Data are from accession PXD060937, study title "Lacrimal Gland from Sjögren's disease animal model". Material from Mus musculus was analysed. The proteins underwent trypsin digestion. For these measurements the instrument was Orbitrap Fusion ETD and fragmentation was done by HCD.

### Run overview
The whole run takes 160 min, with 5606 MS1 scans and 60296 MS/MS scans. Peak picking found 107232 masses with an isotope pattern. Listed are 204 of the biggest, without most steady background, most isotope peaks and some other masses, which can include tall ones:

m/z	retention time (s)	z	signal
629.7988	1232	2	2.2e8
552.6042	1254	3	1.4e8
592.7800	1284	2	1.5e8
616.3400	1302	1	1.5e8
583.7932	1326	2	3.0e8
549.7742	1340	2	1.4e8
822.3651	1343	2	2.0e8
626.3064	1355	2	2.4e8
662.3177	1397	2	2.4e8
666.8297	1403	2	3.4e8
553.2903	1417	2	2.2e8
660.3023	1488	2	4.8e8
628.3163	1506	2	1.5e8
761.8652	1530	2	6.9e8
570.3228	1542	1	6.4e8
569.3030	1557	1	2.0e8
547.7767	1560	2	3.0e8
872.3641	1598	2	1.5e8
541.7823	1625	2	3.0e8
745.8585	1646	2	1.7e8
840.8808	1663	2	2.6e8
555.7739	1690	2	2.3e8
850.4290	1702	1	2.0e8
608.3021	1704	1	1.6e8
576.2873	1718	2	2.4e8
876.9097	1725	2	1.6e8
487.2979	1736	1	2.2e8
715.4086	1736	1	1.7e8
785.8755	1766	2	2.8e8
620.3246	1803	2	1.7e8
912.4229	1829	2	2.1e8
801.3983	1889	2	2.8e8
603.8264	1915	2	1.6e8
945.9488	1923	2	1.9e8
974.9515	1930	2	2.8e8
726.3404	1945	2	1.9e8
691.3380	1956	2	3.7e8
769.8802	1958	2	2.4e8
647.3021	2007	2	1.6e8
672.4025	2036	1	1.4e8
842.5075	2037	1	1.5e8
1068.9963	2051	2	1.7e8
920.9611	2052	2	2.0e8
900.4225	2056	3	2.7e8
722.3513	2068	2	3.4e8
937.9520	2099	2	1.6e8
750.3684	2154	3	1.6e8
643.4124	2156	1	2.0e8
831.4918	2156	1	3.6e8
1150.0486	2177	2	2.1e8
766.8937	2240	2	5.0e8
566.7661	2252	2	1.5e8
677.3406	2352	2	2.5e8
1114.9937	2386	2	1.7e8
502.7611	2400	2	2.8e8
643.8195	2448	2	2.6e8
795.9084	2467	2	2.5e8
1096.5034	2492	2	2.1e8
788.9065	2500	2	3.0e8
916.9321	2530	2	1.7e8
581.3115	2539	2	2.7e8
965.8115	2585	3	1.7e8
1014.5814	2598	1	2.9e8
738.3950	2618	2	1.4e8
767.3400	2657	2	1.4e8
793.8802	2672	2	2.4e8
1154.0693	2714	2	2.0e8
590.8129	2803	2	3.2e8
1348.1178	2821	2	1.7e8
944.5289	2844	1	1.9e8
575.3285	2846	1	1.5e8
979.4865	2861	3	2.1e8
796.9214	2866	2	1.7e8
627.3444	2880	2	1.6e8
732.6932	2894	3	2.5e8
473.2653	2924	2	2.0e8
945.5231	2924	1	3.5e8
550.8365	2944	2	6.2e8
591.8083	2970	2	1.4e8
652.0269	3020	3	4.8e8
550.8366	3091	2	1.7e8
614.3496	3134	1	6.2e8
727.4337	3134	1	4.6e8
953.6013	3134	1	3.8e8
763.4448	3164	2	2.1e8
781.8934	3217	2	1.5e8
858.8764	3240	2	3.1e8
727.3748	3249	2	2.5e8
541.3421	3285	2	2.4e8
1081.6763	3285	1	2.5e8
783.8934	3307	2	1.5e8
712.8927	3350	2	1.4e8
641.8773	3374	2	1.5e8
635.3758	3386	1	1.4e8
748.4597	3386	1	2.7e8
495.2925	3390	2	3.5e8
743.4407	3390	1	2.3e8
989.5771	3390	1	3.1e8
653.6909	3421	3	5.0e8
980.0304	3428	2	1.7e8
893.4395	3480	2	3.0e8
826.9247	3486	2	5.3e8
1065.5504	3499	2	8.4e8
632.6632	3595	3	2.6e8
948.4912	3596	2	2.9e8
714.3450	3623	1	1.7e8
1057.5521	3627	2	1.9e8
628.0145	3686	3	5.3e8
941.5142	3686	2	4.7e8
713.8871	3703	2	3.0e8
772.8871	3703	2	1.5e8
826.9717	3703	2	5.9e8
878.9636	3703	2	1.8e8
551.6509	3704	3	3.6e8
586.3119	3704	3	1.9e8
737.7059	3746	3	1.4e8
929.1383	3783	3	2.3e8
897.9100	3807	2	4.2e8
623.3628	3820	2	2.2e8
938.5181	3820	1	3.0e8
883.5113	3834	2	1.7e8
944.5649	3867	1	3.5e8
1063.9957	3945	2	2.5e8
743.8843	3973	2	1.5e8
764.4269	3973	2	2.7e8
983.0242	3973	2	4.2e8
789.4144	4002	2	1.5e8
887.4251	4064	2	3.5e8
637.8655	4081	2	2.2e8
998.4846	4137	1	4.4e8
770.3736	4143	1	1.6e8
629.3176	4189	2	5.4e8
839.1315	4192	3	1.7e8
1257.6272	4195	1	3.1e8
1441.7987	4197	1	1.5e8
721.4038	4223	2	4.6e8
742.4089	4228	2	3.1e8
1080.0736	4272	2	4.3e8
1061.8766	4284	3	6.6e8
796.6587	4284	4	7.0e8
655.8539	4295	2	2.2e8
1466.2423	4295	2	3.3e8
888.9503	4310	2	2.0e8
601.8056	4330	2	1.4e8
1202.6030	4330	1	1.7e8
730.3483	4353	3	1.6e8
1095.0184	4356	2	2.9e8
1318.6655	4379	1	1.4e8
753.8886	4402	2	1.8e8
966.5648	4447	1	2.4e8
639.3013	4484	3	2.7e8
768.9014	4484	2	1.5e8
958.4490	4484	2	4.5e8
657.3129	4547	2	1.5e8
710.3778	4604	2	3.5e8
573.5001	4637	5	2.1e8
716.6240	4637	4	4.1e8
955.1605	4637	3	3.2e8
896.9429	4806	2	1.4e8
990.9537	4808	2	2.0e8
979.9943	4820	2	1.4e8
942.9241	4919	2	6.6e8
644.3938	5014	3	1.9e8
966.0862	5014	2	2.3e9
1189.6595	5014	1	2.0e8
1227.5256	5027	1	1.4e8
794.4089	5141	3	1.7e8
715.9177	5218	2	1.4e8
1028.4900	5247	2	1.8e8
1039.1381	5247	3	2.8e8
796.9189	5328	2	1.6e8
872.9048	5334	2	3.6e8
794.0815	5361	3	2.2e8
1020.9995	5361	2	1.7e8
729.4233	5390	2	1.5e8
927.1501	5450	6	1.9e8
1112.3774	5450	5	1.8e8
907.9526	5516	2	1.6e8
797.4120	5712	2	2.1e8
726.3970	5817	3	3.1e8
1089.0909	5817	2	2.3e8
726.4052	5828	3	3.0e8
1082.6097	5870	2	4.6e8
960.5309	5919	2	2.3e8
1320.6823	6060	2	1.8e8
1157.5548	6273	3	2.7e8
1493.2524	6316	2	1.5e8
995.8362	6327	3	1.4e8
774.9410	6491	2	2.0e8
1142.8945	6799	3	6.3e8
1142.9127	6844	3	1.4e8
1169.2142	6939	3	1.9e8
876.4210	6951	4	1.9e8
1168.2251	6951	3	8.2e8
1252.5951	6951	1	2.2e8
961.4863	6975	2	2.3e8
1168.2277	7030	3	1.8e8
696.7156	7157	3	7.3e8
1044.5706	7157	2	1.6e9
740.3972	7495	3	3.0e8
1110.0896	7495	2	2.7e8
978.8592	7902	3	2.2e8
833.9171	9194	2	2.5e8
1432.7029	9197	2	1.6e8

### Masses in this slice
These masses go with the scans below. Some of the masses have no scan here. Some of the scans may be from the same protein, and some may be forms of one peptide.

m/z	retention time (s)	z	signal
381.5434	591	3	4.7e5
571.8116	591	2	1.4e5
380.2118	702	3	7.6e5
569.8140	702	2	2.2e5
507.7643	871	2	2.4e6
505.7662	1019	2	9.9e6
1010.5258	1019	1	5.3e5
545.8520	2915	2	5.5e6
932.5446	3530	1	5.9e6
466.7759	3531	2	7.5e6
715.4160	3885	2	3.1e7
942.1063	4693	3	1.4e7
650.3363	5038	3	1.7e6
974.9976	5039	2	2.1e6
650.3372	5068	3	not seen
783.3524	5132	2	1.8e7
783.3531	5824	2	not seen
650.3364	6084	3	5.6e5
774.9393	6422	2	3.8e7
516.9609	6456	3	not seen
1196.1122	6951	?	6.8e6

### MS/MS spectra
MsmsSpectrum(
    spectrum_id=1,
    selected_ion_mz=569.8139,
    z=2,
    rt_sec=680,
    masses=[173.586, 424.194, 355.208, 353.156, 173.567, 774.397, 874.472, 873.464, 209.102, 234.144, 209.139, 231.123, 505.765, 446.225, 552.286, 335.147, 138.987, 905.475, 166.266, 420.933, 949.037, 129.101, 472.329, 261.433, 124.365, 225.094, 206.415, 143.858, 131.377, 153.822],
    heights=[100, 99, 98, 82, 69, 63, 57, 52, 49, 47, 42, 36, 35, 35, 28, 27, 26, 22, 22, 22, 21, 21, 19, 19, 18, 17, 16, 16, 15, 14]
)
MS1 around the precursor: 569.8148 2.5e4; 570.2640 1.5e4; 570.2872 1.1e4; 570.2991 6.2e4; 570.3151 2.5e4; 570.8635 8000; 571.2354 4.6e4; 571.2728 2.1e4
Sequence: KHVTLNPDSK (prob. 0.99)
Protein: Lipase (Lipo1, F6WYC8)
Marked peaks:
mz,ion
129.101,y1-H2O
234.144,y2
446.225,y4
505.765,y9 2+
774.397,y7
873.464,y8
874.472,y8 M+1
905.475,b8

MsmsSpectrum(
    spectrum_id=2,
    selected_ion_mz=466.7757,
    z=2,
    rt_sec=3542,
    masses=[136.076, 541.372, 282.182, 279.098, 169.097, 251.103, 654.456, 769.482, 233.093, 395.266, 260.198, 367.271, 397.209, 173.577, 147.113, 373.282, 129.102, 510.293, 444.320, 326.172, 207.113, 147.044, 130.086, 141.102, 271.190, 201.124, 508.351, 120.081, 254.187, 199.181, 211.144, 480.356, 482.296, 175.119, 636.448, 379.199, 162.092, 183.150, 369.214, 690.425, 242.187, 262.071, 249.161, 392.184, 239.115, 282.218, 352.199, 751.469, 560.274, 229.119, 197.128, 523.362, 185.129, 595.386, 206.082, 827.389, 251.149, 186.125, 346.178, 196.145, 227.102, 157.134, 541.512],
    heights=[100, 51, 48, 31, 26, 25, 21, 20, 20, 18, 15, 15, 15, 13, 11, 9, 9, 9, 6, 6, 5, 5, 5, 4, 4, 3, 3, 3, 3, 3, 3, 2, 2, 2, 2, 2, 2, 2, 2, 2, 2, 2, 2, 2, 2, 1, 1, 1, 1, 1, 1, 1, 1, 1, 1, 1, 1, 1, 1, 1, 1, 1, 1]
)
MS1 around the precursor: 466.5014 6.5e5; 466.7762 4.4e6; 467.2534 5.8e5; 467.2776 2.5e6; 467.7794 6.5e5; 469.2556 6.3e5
Sequence: YDLPAIIK (prob. 0.99)
Protein: a variant or close relative of Lipase (Lipo1, F6WYC8)
Marked peaks:
mz,ion
129.102,y1-H2O
130.086,y1-NH3
136.076,Imm-Y
141.102,internal PA-CO
147.113,y1
157.134,internal AI-CO
169.097,internal PA
183.150,internal LP-CO
185.129,internal AI
201.124,internal DL-CO
211.144,internal LP
229.119,internal DL
242.187,y2-H2O
251.103,a2
260.198,y2
271.190,y5 2+
279.098,b2
282.182,internal LPA
326.172,internal DLP
373.282,y3
392.184,b3
395.266,internal LPAI
397.209,internal DLPA
444.320,y4
541.372,y5
560.274,b5
654.456,y6
751.469,y7-H2O
769.482,y7

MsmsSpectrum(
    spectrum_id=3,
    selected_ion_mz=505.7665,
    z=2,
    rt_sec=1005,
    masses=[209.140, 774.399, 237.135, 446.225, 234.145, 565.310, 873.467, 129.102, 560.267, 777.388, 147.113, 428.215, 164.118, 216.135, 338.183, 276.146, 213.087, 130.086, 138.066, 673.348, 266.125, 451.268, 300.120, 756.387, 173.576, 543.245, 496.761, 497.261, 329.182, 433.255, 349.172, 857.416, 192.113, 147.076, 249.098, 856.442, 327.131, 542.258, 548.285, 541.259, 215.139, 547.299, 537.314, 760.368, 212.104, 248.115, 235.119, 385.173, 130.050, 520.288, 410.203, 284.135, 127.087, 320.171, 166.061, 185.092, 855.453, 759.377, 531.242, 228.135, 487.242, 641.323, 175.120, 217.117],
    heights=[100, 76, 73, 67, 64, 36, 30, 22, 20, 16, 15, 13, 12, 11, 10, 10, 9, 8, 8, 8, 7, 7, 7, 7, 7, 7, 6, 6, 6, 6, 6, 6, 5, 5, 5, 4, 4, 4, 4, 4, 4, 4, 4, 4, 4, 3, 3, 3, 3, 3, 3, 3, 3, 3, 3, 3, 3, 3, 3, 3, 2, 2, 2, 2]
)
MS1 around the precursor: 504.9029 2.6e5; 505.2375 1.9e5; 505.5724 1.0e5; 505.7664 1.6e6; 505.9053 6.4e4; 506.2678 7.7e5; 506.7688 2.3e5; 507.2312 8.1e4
Against scan 1, the neutral mass is about 128.09 Da lighter. Recurring here: that scan's y2, y4, y7 and y8. Moved by the same mass: that scan's b8 to 777.388 (b7 here).
Sequence: HVTLNPDSK (prob. 0.99)
Protein: Lipase (Lipo1, F6WYC8)
Marked peaks:
mz,ion
129.102,y1-H2O
130.086,y1-NH3
147.113,y1
185.092,internal PD-CO
209.140,a2
212.104,internal NP
213.087,internal PD
215.139,internal TL
216.135,y2-H2O
217.117,y2-NH3
228.135,internal LN
234.145,y2
237.135,b2
300.120,internal PDS
320.171,b3-H2O
327.131,internal NPD
329.182,internal TLN
338.183,b3
349.172,y3
428.215,y4-H2O
433.255,b4-H2O
446.225,y4
451.268,b4
496.761,precursor-H2O 2+
497.261,precursor-H2O 2+ M+1
537.314,a5
542.258,y5-H2O
543.245,y5-NH3
547.299,b5-H2O
548.285,b5-NH3
560.267,y5
565.310,b5
673.348,y6
756.387,y7-H2O
759.377,b7-H2O
760.368,b7-NH3
774.399,y7
777.388,b7
855.453,y8-H2O
856.442,y8-NH3
873.467,y8

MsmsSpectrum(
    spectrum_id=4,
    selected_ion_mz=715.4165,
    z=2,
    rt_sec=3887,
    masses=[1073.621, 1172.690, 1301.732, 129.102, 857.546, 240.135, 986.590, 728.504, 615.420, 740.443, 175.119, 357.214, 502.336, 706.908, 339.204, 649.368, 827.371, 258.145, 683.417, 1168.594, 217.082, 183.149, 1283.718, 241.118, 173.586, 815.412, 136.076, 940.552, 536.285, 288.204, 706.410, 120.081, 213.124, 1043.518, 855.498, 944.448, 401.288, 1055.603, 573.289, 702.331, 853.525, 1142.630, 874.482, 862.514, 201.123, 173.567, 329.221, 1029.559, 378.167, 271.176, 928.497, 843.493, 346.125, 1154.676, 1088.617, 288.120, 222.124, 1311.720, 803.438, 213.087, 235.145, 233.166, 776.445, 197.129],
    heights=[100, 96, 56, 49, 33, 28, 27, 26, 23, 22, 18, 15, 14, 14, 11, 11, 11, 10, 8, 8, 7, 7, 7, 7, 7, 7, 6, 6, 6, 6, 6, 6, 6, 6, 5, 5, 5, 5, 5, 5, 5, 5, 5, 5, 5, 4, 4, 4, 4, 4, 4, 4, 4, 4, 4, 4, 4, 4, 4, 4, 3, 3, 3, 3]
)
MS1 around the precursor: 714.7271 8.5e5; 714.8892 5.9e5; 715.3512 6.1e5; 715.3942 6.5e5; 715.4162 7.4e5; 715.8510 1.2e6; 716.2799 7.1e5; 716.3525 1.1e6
Sequence: KEVSEEILTILR (prob. 0.99)
Protein: a variant or close relative of Lipase (Lipo1, F6WYC8)
Marked peaks:
mz,ion
175.119,y1
217.082,internal SE
240.135,b2-H2O
241.118,b2-NH3
258.145,b2
271.176,y2-NH3
288.204,y2
329.221,a3
339.204,b3-H2O
346.125,internal SEE
357.214,b3
401.288,y3
502.336,y4
573.289,b5
615.420,y5
702.331,b6
706.410,precursor-H2O 2+
706.908,precursor-NH3 2+
728.504,y6
815.412,b7
857.546,y7
928.497,b8
986.590,y8
1055.603,y9-H2O
1073.621,y9
1142.630,b10
1154.676,y10-H2O
1172.690,y10
1283.718,y11-H2O
1301.732,y11
Another precursor seems to contribute: GIHVEIPGAQAESLGPLQVAR (3+, m/z 714.73): b5 536.285, b6 649.368, y6 683.417, y7 740.443, b8 803.438, y8 853.525, b9 874.482

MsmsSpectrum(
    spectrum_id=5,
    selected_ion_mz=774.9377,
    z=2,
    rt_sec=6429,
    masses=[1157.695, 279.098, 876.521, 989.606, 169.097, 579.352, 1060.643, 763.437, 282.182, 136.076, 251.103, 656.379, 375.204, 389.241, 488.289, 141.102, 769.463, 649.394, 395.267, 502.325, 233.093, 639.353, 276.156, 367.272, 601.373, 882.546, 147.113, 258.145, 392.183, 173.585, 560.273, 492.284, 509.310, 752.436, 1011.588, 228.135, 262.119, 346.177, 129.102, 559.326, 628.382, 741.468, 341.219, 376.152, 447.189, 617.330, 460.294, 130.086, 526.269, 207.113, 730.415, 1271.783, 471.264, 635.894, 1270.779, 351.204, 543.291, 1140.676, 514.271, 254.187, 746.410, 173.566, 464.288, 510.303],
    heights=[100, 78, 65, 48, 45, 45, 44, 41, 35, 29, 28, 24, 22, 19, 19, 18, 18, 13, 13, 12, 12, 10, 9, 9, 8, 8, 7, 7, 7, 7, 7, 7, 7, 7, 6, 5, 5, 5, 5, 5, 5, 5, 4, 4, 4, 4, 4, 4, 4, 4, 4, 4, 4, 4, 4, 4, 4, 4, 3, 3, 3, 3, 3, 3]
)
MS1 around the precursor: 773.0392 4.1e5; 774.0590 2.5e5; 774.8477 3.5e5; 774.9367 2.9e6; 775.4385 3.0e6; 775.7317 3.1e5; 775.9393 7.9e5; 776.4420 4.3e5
Sequence: YDLPAIINFILEK (prob. 0.99)
Protein: Lipase (Lipo1, F6WYC8)
Marked peaks:
mz,ion
129.102,y1-H2O
130.086,y1-NH3
136.076,Imm-Y
141.102,internal PA-CO
147.113,y1
169.097,internal PA
228.135,internal IN
251.103,a2
258.145,y2-H2O
262.119,internal NF
276.156,y2
279.098,b2
282.182,internal LPA
341.219,internal IIN
375.204,internal INF
389.241,y3
392.183,b3
395.267,internal LPAI
488.289,internal IINF
502.325,y4
509.310,internal PAIIN
560.273,b5
579.352,y10 2+
635.894,y11 2+
649.394,y5
656.379,internal PAIINF
746.410,y6-NH3
763.437,y6
876.521,y7
989.606,y8
1060.643,y9
1140.676,y10-NH3
1157.695,y10
1270.779,y11
1271.783,y11 M+1

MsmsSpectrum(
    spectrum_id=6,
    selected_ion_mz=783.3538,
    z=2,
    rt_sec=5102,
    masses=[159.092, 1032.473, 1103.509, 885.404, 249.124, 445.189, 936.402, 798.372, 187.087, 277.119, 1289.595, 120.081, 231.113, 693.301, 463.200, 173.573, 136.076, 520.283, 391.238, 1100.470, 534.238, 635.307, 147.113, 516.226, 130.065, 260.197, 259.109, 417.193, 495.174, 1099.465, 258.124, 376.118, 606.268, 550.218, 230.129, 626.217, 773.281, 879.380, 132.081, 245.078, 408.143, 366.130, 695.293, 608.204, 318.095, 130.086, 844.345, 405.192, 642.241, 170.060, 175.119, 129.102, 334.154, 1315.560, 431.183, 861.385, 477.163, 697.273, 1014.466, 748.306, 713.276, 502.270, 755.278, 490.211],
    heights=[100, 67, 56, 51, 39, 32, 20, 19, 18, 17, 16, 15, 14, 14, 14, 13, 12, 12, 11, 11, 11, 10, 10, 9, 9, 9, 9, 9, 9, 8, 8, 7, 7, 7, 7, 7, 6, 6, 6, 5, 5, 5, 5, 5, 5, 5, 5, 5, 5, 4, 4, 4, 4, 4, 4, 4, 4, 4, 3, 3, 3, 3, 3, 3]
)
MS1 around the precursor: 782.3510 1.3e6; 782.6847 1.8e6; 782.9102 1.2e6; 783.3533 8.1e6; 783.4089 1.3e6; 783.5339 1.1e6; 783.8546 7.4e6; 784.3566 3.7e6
Sequence: EFWAFSYDEMIK (prob. 0.99)
Protein: Lipase (Lipo1, F6WYC8)
Marked peaks:
mz,ion
120.081,Imm-F
129.102,y1-H2O
130.086,y1-NH3
136.076,Imm-Y
147.113,y1
159.092,Imm-W
230.129,internal WA-CO
245.078,internal DE
249.124,a2
258.124,internal WA
259.109,b2-H2O
260.197,y2
277.119,b2
334.154,internal FW
366.130,internal SYD
376.118,internal DEM
391.238,y3
405.192,internal FWA
408.143,internal YDE
445.189,b3-H2O
463.200,b3
495.174,internal SYDE
502.270,y4-H2O
516.226,b4-H2O
520.283,y4
534.238,b4
635.307,y5
798.372,y6
885.404,y7
1014.466,y8-H2O
1032.473,y8
1103.509,y9
1289.595,y10

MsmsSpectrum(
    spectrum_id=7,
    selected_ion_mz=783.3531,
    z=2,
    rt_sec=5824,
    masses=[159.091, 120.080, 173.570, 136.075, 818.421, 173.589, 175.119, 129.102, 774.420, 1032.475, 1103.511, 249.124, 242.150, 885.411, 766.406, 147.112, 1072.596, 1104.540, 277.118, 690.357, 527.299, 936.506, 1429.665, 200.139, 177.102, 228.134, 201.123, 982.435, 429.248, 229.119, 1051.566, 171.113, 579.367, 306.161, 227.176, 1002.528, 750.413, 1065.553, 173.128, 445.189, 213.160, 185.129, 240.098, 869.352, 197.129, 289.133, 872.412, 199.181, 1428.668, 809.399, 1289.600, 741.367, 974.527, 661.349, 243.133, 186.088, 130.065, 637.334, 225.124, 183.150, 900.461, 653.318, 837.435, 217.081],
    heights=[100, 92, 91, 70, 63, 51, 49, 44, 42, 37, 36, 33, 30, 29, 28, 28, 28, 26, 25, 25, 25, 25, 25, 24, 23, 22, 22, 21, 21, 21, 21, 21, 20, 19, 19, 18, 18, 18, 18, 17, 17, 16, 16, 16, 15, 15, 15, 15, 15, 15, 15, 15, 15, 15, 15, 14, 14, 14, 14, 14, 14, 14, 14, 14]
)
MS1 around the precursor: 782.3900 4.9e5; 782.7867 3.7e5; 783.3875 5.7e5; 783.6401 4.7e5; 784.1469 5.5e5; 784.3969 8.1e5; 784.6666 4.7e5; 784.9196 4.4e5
Same precursor as scan 6, but 12 min later. Shared peaks include scan 6's b2, y1, y7, y8, y9 and y10.
Sequence: EFWAFSYDEMIK (prob. 0.90)
Protein: Lipase (Lipo1, F6WYC8)
Marked peaks:
mz,ion
120.080,Imm-F
129.102,y1-H2O
136.075,Imm-Y
147.112,y1
159.091,Imm-W
249.124,a2
277.118,b2
445.189,b3-H2O
885.411,y7
1032.475,y8
1103.511,y9
1289.600,y10

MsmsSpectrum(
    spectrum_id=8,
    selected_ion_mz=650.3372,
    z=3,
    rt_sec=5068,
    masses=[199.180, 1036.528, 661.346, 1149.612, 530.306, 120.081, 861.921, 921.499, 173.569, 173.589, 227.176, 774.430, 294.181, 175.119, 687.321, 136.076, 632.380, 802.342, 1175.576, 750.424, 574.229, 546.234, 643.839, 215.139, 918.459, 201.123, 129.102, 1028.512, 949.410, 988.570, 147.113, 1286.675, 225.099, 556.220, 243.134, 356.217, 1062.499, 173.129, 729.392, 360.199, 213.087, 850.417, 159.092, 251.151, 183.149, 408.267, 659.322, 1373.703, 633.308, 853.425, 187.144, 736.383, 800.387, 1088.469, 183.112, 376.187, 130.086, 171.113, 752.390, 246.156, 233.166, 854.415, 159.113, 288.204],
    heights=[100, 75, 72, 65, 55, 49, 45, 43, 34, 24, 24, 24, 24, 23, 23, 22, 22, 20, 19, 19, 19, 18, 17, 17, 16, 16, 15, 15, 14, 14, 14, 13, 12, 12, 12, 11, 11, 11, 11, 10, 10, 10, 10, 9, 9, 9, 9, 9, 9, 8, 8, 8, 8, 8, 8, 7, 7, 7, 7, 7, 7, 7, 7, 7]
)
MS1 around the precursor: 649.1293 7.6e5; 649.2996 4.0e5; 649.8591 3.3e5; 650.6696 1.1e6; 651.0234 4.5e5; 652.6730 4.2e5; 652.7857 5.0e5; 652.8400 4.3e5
Sequence: IISDFSHLDFIMGLNAR (prob. 0.99)
Protein: a variant or close relative of Lipase (Lipo1, F6WYC8)
Marked peaks:
mz,ion
120.081,Imm-F
171.113,internal GL
173.129,internal IS-CO
175.119,y1
183.112,internal IS-H2O
199.180,a2
201.123,internal IS
225.099,internal SH
227.176,b2
246.156,y2
251.151,internal HL
360.199,y3
376.187,internal LDF
530.306,y5
643.839,y11 2+
661.346,y6
774.430,y7
861.921,y15 2+
918.459,y16 2+
921.499,y8
1028.512,b9
1036.528,y9
1149.612,y10
1175.576,b10
1286.675,y11
1373.703,y12

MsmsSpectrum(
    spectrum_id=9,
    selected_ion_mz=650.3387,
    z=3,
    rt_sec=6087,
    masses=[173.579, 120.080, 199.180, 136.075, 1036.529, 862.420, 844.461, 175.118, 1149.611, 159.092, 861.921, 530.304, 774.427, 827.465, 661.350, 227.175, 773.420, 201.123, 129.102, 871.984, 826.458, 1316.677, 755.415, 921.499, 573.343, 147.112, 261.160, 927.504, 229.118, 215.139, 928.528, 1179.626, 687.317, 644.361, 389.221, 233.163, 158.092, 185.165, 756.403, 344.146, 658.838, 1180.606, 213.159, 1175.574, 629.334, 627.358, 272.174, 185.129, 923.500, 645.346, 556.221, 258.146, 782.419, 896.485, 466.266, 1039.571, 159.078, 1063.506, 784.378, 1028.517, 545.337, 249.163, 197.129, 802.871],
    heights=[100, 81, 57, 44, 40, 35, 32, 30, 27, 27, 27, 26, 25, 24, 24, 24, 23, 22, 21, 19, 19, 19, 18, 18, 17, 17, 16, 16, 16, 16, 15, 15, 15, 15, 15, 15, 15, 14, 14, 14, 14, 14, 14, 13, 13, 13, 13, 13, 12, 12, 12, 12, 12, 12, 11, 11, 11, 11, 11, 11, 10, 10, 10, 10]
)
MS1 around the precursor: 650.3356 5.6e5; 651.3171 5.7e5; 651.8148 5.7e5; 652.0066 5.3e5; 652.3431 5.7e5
The same precursor as scan 8, but 17 min later. Recurring here: scan 8's y1, y5, y6, y7, y8, y9, y10 and y15 2+.
Sequence: IISDFSHLDFIMGLNAR (prob. 0.99)
Protein: a variant or close relative of Lipase (Lipo1, F6WYC8)
Marked peaks:
mz,ion
120.080,Imm-F
158.092,y1-NH3
175.118,y1
199.180,a2
227.175,b2
530.304,y5
661.350,y6
774.427,y7
861.921,y15 2+
862.420,y15 2+ M+1
921.499,y8
1028.517,b9
1036.529,y9
1149.611,y10
1175.574,b10

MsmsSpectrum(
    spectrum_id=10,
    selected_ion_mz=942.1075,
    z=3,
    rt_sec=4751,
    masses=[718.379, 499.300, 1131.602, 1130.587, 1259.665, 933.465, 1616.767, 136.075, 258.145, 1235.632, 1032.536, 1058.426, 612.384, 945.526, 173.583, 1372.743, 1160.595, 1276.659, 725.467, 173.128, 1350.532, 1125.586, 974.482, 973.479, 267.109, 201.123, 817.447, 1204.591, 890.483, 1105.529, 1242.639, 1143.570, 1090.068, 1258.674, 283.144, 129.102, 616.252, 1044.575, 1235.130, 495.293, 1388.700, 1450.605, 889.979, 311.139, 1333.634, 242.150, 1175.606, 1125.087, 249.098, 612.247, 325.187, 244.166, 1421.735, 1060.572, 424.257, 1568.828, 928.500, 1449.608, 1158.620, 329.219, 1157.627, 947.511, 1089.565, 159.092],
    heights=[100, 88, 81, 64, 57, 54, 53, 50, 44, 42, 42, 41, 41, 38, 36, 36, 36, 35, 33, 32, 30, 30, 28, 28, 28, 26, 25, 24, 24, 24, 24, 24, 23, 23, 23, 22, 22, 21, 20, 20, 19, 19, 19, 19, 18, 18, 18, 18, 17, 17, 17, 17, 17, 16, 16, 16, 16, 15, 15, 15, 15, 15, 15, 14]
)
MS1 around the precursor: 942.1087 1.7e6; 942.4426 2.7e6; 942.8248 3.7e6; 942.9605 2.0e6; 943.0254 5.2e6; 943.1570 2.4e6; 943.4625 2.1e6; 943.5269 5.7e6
Sequence: HWEYPSEEYEVVTDDGYILPINR (prob. 0.90)
Protein: Lipase (Lipo1, F6WYC8)
Marked peaks:
mz,ion
136.075,Imm-Y
159.092,Imm-W
325.187,internal PIN
499.300,y4
612.384,y5
616.252,b4
725.467,y6
1058.426,b8
1060.572,y9
1175.606,y10
1276.659,y11
1350.532,b10
1449.608,b11
1450.605,b11 M+1

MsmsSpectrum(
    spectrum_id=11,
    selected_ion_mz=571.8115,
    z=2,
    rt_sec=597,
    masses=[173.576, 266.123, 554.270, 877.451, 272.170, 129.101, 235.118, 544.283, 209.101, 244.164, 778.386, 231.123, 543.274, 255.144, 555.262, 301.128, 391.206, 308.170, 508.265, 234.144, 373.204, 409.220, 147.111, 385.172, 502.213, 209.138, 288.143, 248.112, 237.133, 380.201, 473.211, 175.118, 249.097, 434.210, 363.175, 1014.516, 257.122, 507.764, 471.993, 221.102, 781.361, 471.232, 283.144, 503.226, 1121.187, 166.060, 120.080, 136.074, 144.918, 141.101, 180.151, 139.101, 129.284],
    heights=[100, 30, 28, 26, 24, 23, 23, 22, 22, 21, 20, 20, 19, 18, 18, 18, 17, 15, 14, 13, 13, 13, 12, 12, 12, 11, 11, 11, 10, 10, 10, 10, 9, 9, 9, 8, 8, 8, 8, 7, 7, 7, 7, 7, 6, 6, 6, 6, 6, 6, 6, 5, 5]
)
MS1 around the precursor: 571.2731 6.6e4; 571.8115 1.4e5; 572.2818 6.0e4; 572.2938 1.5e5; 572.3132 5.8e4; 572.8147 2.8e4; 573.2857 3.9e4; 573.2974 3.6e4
Sequence: KHVTLNTDSK (prob. 0.90)
Protein: a variant or close relative of Lipase (Lipo1, F6WYC8)
Marked peaks:
mz,ion
129.101,y1-H2O
147.111,y1
234.144,y2
507.764,y9 2+
778.386,y7
877.451,y8
1014.516,y9

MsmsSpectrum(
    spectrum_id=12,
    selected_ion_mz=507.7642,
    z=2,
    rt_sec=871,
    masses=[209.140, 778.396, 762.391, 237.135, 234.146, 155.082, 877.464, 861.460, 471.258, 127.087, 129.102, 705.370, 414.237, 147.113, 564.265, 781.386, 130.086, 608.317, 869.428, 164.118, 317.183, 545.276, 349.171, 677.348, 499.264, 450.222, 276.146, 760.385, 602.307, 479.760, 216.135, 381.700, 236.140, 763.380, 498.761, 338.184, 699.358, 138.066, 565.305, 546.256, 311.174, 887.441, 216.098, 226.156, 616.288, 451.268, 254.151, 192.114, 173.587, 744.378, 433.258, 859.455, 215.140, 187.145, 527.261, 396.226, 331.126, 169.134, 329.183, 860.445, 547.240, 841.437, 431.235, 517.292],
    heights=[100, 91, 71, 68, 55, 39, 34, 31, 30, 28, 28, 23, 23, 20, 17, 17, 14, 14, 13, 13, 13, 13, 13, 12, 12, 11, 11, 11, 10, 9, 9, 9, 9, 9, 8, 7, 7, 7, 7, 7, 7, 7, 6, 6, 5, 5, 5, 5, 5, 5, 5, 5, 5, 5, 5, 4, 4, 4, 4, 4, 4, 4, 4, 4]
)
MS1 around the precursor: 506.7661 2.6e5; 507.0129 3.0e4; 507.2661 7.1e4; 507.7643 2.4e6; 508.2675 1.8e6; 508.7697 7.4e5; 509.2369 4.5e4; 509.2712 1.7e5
Compared with scan 11, the neutral mass is about 128.09 Da lighter. Shared peaks include that scan's y1, y2, y7 and y8.
Sequence: HVTLNTDSK (prob. 0.99)
Protein: a variant or close relative of Lipase (Lipo1, F6WYC8)
Marked peaks:
mz,ion
129.102,y1-H2O
130.086,y1-NH3
147.113,y1
187.145,internal TL-CO
209.140,a2
215.140,internal TL
216.098,internal NT
216.135,y2-H2O
234.146,y2
237.135,b2
311.174,internal TLN-H2O
329.183,internal TLN
331.126,internal NTD
338.184,b3
349.171,y3
433.258,b4-H2O
450.222,y4
451.268,b4
498.761,precursor-H2O 2+
546.256,y5-H2O
547.240,y5-NH3
564.265,y5
565.305,b5
677.348,y6
760.385,y7-H2O
763.380,b7-H2O
778.396,y7
781.386,b7
859.455,y8-H2O
860.445,y8-NH3
877.464,y8

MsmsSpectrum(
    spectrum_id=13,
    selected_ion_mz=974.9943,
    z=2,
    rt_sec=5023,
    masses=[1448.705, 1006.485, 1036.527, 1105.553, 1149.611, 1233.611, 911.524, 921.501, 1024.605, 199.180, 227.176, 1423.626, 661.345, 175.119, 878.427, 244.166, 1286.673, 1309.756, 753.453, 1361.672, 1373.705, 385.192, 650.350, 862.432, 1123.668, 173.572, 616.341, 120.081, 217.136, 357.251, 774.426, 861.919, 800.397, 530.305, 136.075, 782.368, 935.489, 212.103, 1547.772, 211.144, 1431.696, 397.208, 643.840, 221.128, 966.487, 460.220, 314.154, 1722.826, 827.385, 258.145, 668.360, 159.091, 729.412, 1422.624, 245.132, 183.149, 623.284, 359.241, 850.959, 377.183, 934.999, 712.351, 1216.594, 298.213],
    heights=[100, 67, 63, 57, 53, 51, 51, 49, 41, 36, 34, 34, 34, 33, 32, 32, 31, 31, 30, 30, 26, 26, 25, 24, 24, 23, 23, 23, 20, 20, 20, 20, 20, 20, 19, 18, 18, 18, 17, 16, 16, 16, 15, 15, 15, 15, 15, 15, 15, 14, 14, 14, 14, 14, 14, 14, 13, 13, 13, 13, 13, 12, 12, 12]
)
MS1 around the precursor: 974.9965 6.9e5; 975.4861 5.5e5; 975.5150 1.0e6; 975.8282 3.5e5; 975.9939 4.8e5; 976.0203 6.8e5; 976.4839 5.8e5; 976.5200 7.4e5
The same neutral mass as scan 8, in a different charge state. The peaks in common include scan 8's y7, y8, y9, y10, y11, y11 2+, y12 and y15 2+.
Sequence: IISDFSHLDFIMGLNAR (prob. 0.90)
Protein: a variant or close relative of Lipase (Lipo1, F6WYC8)
Marked peaks:
mz,ion
120.081,Imm-F
175.119,y1
199.180,a2
227.176,b2
530.305,y5
643.840,y11 2+
661.345,y6
774.426,y7
800.397,b7
861.919,y15 2+
921.501,y8
966.487,precursor-NH3 2+
1036.527,y9
1149.611,y10
1286.673,y11
1373.705,y12
1722.826,y15

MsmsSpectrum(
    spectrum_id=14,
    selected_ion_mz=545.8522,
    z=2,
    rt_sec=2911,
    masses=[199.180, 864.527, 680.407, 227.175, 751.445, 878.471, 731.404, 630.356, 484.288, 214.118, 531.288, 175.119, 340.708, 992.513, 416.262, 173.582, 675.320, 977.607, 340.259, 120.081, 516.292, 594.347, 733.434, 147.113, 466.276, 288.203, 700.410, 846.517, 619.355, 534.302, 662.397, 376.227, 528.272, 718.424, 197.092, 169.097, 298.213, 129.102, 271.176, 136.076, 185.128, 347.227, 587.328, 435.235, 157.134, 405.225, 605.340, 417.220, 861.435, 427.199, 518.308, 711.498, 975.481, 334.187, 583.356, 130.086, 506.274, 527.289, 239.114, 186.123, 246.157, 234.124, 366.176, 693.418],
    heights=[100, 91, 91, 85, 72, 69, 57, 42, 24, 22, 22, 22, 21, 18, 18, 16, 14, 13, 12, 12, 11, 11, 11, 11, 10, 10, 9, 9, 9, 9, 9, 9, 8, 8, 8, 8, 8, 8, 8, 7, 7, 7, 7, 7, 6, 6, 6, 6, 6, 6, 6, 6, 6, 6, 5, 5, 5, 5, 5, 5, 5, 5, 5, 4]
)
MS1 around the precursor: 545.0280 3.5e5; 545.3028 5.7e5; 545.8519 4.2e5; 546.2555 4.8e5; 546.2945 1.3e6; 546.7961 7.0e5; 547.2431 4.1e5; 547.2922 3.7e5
Sequence: ILIAPVHTVK (prob. 0.99)
Protein: a variant or close relative of Lipase (Lipo1, F6WYC8)
Marked peaks:
mz,ion
129.102,y1-H2O
130.086,y1-NH3
147.113,y1
157.134,internal IA-CO
169.097,internal AP
185.128,internal IA
199.180,a2
227.175,b2
239.114,internal HT
298.213,internal LIA
334.187,internal PVH
340.259,b3
340.708,y6 2+
347.227,y3
376.227,y7 2+
405.225,internal APVH
435.235,internal PVHT
466.276,y4-H2O
484.288,y4
534.302,internal PVHTV
583.356,y5
662.397,y6-H2O
680.407,y6
733.434,y7-H2O
751.445,y7
846.517,y8-H2O
864.527,y8
977.607,y9

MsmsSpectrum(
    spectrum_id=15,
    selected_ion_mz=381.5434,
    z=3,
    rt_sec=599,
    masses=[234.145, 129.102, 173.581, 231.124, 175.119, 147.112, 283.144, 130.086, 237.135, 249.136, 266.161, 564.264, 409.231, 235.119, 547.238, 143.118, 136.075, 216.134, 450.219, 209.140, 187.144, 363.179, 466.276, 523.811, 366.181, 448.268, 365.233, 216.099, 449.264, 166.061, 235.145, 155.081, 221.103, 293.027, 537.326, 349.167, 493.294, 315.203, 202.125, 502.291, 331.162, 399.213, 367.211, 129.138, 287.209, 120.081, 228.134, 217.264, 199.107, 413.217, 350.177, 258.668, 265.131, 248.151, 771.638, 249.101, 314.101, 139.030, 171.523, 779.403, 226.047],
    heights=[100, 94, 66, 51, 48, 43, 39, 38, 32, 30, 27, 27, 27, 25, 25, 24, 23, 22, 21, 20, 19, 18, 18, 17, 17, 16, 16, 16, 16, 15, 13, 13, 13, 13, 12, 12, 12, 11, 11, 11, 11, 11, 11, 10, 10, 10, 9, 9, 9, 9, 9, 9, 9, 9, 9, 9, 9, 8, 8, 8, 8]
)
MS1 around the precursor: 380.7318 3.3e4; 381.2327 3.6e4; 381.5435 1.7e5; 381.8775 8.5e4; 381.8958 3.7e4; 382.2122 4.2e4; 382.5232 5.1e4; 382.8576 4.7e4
Against scan 12, this peptide measures about 128.09 Da heavier. Shared peaks include scan 12's y1, y2, y3, y4 and y5. Moved by the same mass: that scan's b2 to 365.233 (b3 here), b3 to 466.276 (b4 here).
Sequence: KHVTLNTDSK (prob. 0.99)
Protein: a variant or close relative of Lipase (Lipo1, F6WYC8)
Marked peaks:
mz,ion
129.102,y1-H2O
130.086,y1-NH3
147.112,y1
216.134,y2-H2O
234.145,y2
248.151,b2-H2O
249.136,b2-NH3
266.161,b2
331.162,y3-H2O
349.167,y3
365.233,b3
448.268,b4-H2O
450.219,y4
466.276,b4
547.238,y5-NH3
564.264,y5

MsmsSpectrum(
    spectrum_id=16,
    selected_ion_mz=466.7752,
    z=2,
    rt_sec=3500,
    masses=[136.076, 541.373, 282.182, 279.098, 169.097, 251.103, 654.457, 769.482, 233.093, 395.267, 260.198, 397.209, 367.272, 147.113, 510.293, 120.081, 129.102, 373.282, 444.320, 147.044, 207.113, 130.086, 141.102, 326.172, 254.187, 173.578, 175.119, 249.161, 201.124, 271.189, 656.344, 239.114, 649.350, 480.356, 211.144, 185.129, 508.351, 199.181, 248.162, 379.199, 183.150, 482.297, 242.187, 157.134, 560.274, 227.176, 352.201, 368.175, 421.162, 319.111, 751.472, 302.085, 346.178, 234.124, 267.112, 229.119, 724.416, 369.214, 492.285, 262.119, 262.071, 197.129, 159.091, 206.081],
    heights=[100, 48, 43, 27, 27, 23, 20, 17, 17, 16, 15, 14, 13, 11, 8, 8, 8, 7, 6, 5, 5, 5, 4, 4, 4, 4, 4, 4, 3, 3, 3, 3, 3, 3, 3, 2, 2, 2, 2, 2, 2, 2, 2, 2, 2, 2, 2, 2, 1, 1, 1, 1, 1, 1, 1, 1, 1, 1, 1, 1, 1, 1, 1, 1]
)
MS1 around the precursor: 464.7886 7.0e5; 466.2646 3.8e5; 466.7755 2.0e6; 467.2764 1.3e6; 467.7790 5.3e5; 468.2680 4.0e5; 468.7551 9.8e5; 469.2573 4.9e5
The same precursor as scan 2. Shared peaks include that scan's y1, y2, y3, y4, y5, y5 2+, y6 and y7.
Sequence: YDLPAIIK (prob. 0.99)
Protein: a variant or close relative of Lipase (Lipo1, F6WYC8)
Marked peaks:
mz,ion
129.102,y1-H2O
130.086,y1-NH3
136.076,Imm-Y
141.102,internal PA-CO
147.113,y1
157.134,internal AI-CO
169.097,internal PA
183.150,internal LP-CO
185.129,internal AI
199.181,internal II-CO
201.124,internal DL-CO
211.144,internal LP
227.176,internal II
229.119,internal DL
242.187,y2-H2O
251.103,a2
260.198,y2
271.189,y5 2+
279.098,b2
282.182,internal LPA
326.172,internal DLP
373.282,y3
395.267,internal LPAI
397.209,internal DLPA
444.320,y4
541.373,y5
560.274,b5
654.457,y6
751.472,y7-H2O
769.482,y7

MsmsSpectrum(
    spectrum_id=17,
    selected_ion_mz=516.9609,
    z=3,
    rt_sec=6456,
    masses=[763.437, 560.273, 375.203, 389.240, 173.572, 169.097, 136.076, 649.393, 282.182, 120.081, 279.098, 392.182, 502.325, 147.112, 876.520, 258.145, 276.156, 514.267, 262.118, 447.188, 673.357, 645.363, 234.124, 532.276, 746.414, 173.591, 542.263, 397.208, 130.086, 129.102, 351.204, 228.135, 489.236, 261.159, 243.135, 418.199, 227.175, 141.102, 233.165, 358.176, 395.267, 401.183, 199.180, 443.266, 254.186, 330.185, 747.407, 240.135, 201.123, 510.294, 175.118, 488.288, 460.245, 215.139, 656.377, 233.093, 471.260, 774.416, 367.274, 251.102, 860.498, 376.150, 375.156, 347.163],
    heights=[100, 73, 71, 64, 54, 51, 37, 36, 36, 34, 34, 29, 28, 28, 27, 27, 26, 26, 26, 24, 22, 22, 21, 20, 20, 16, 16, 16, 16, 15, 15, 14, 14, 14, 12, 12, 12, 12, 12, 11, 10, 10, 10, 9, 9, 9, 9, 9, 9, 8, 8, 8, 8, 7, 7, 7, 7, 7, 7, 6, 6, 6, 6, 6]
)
Same neutral mass as scan 5, in a different charge state and at about the same time. Shared peaks include scan 5's b5, y1, y2, y3, y4, y5, y6 and y7.
Sequence: YDLPAIINFILEK (prob. 0.99)
Protein: Lipase (Lipo1, F6WYC8)
Marked peaks:
mz,ion
120.081,Imm-F
129.102,y1-H2O
130.086,y1-NH3
136.076,Imm-Y
141.102,internal PA-CO
147.112,y1
169.097,internal PA
199.180,internal II-CO
215.139,internal LE-CO
227.175,internal II
228.135,internal IN
233.165,internal FI-CO
234.124,internal NF-CO
243.135,internal LE
251.102,a2
258.145,y2-H2O
261.159,internal FI
262.118,internal NF
276.156,y2
279.098,b2
282.182,internal LPA
375.203,internal INF
389.240,y3
392.182,b3
395.267,internal LPAI
397.208,internal DLPA
488.288,internal IINF
489.236,b4
502.325,y4
532.276,a5
542.263,b5-H2O
560.273,b5
645.363,a6
649.393,y5
656.377,internal PAIINF
673.357,b6
746.414,y6-NH3
763.437,y6
876.520,y7

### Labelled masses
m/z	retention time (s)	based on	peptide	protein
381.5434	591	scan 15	KHVTLNTDSK	a variant or close relative of Lipo1
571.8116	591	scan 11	KHVTLNTDSK	a variant or close relative of Lipo1
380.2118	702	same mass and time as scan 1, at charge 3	KHVTLNPDSK	Lipo1
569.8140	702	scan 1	KHVTLNPDSK	Lipo1
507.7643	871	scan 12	HVTLNTDSK	a variant or close relative of Lipo1
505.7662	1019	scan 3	HVTLNPDSK	Lipo1
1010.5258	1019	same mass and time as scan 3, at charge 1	HVTLNPDSK	Lipo1
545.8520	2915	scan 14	ILIAPVHTVK	a variant or close relative of Lipo1
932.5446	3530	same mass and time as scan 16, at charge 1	YDLPAIIK	a variant or close relative of Lipo1
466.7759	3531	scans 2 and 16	YDLPAIIK	a variant or close relative of Lipo1
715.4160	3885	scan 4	KEVSEEILTILR	a variant or close relative of Lipo1
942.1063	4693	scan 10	HWEYPSEEYEVVTDDGYILPINR	Lipo1
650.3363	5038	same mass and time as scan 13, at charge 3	IISDFSHLDFIMGLNAR	a variant or close relative of Lipo1
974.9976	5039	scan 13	IISDFSHLDFIMGLNAR	a variant or close relative of Lipo1
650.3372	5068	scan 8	IISDFSHLDFIMGLNAR	a variant or close relative of Lipo1
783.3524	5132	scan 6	EFWAFSYDEMIK	Lipo1
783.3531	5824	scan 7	EFWAFSYDEMIK	Lipo1
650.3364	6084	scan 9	IISDFSHLDFIMGLNAR	a variant or close relative of Lipo1
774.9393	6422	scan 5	YDLPAIINFILEK	Lipo1
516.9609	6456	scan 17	YDLPAIINFILEK	Lipo1
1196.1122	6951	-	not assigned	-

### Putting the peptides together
- Scans 1, 2, 3, 4, 5, 6, 7, 8, 9, 10, 11, 12, 13, 14, 15, 16 and 17: 11 peptides of Lipase (Lipo1, F6WYC8) or of its close relatives.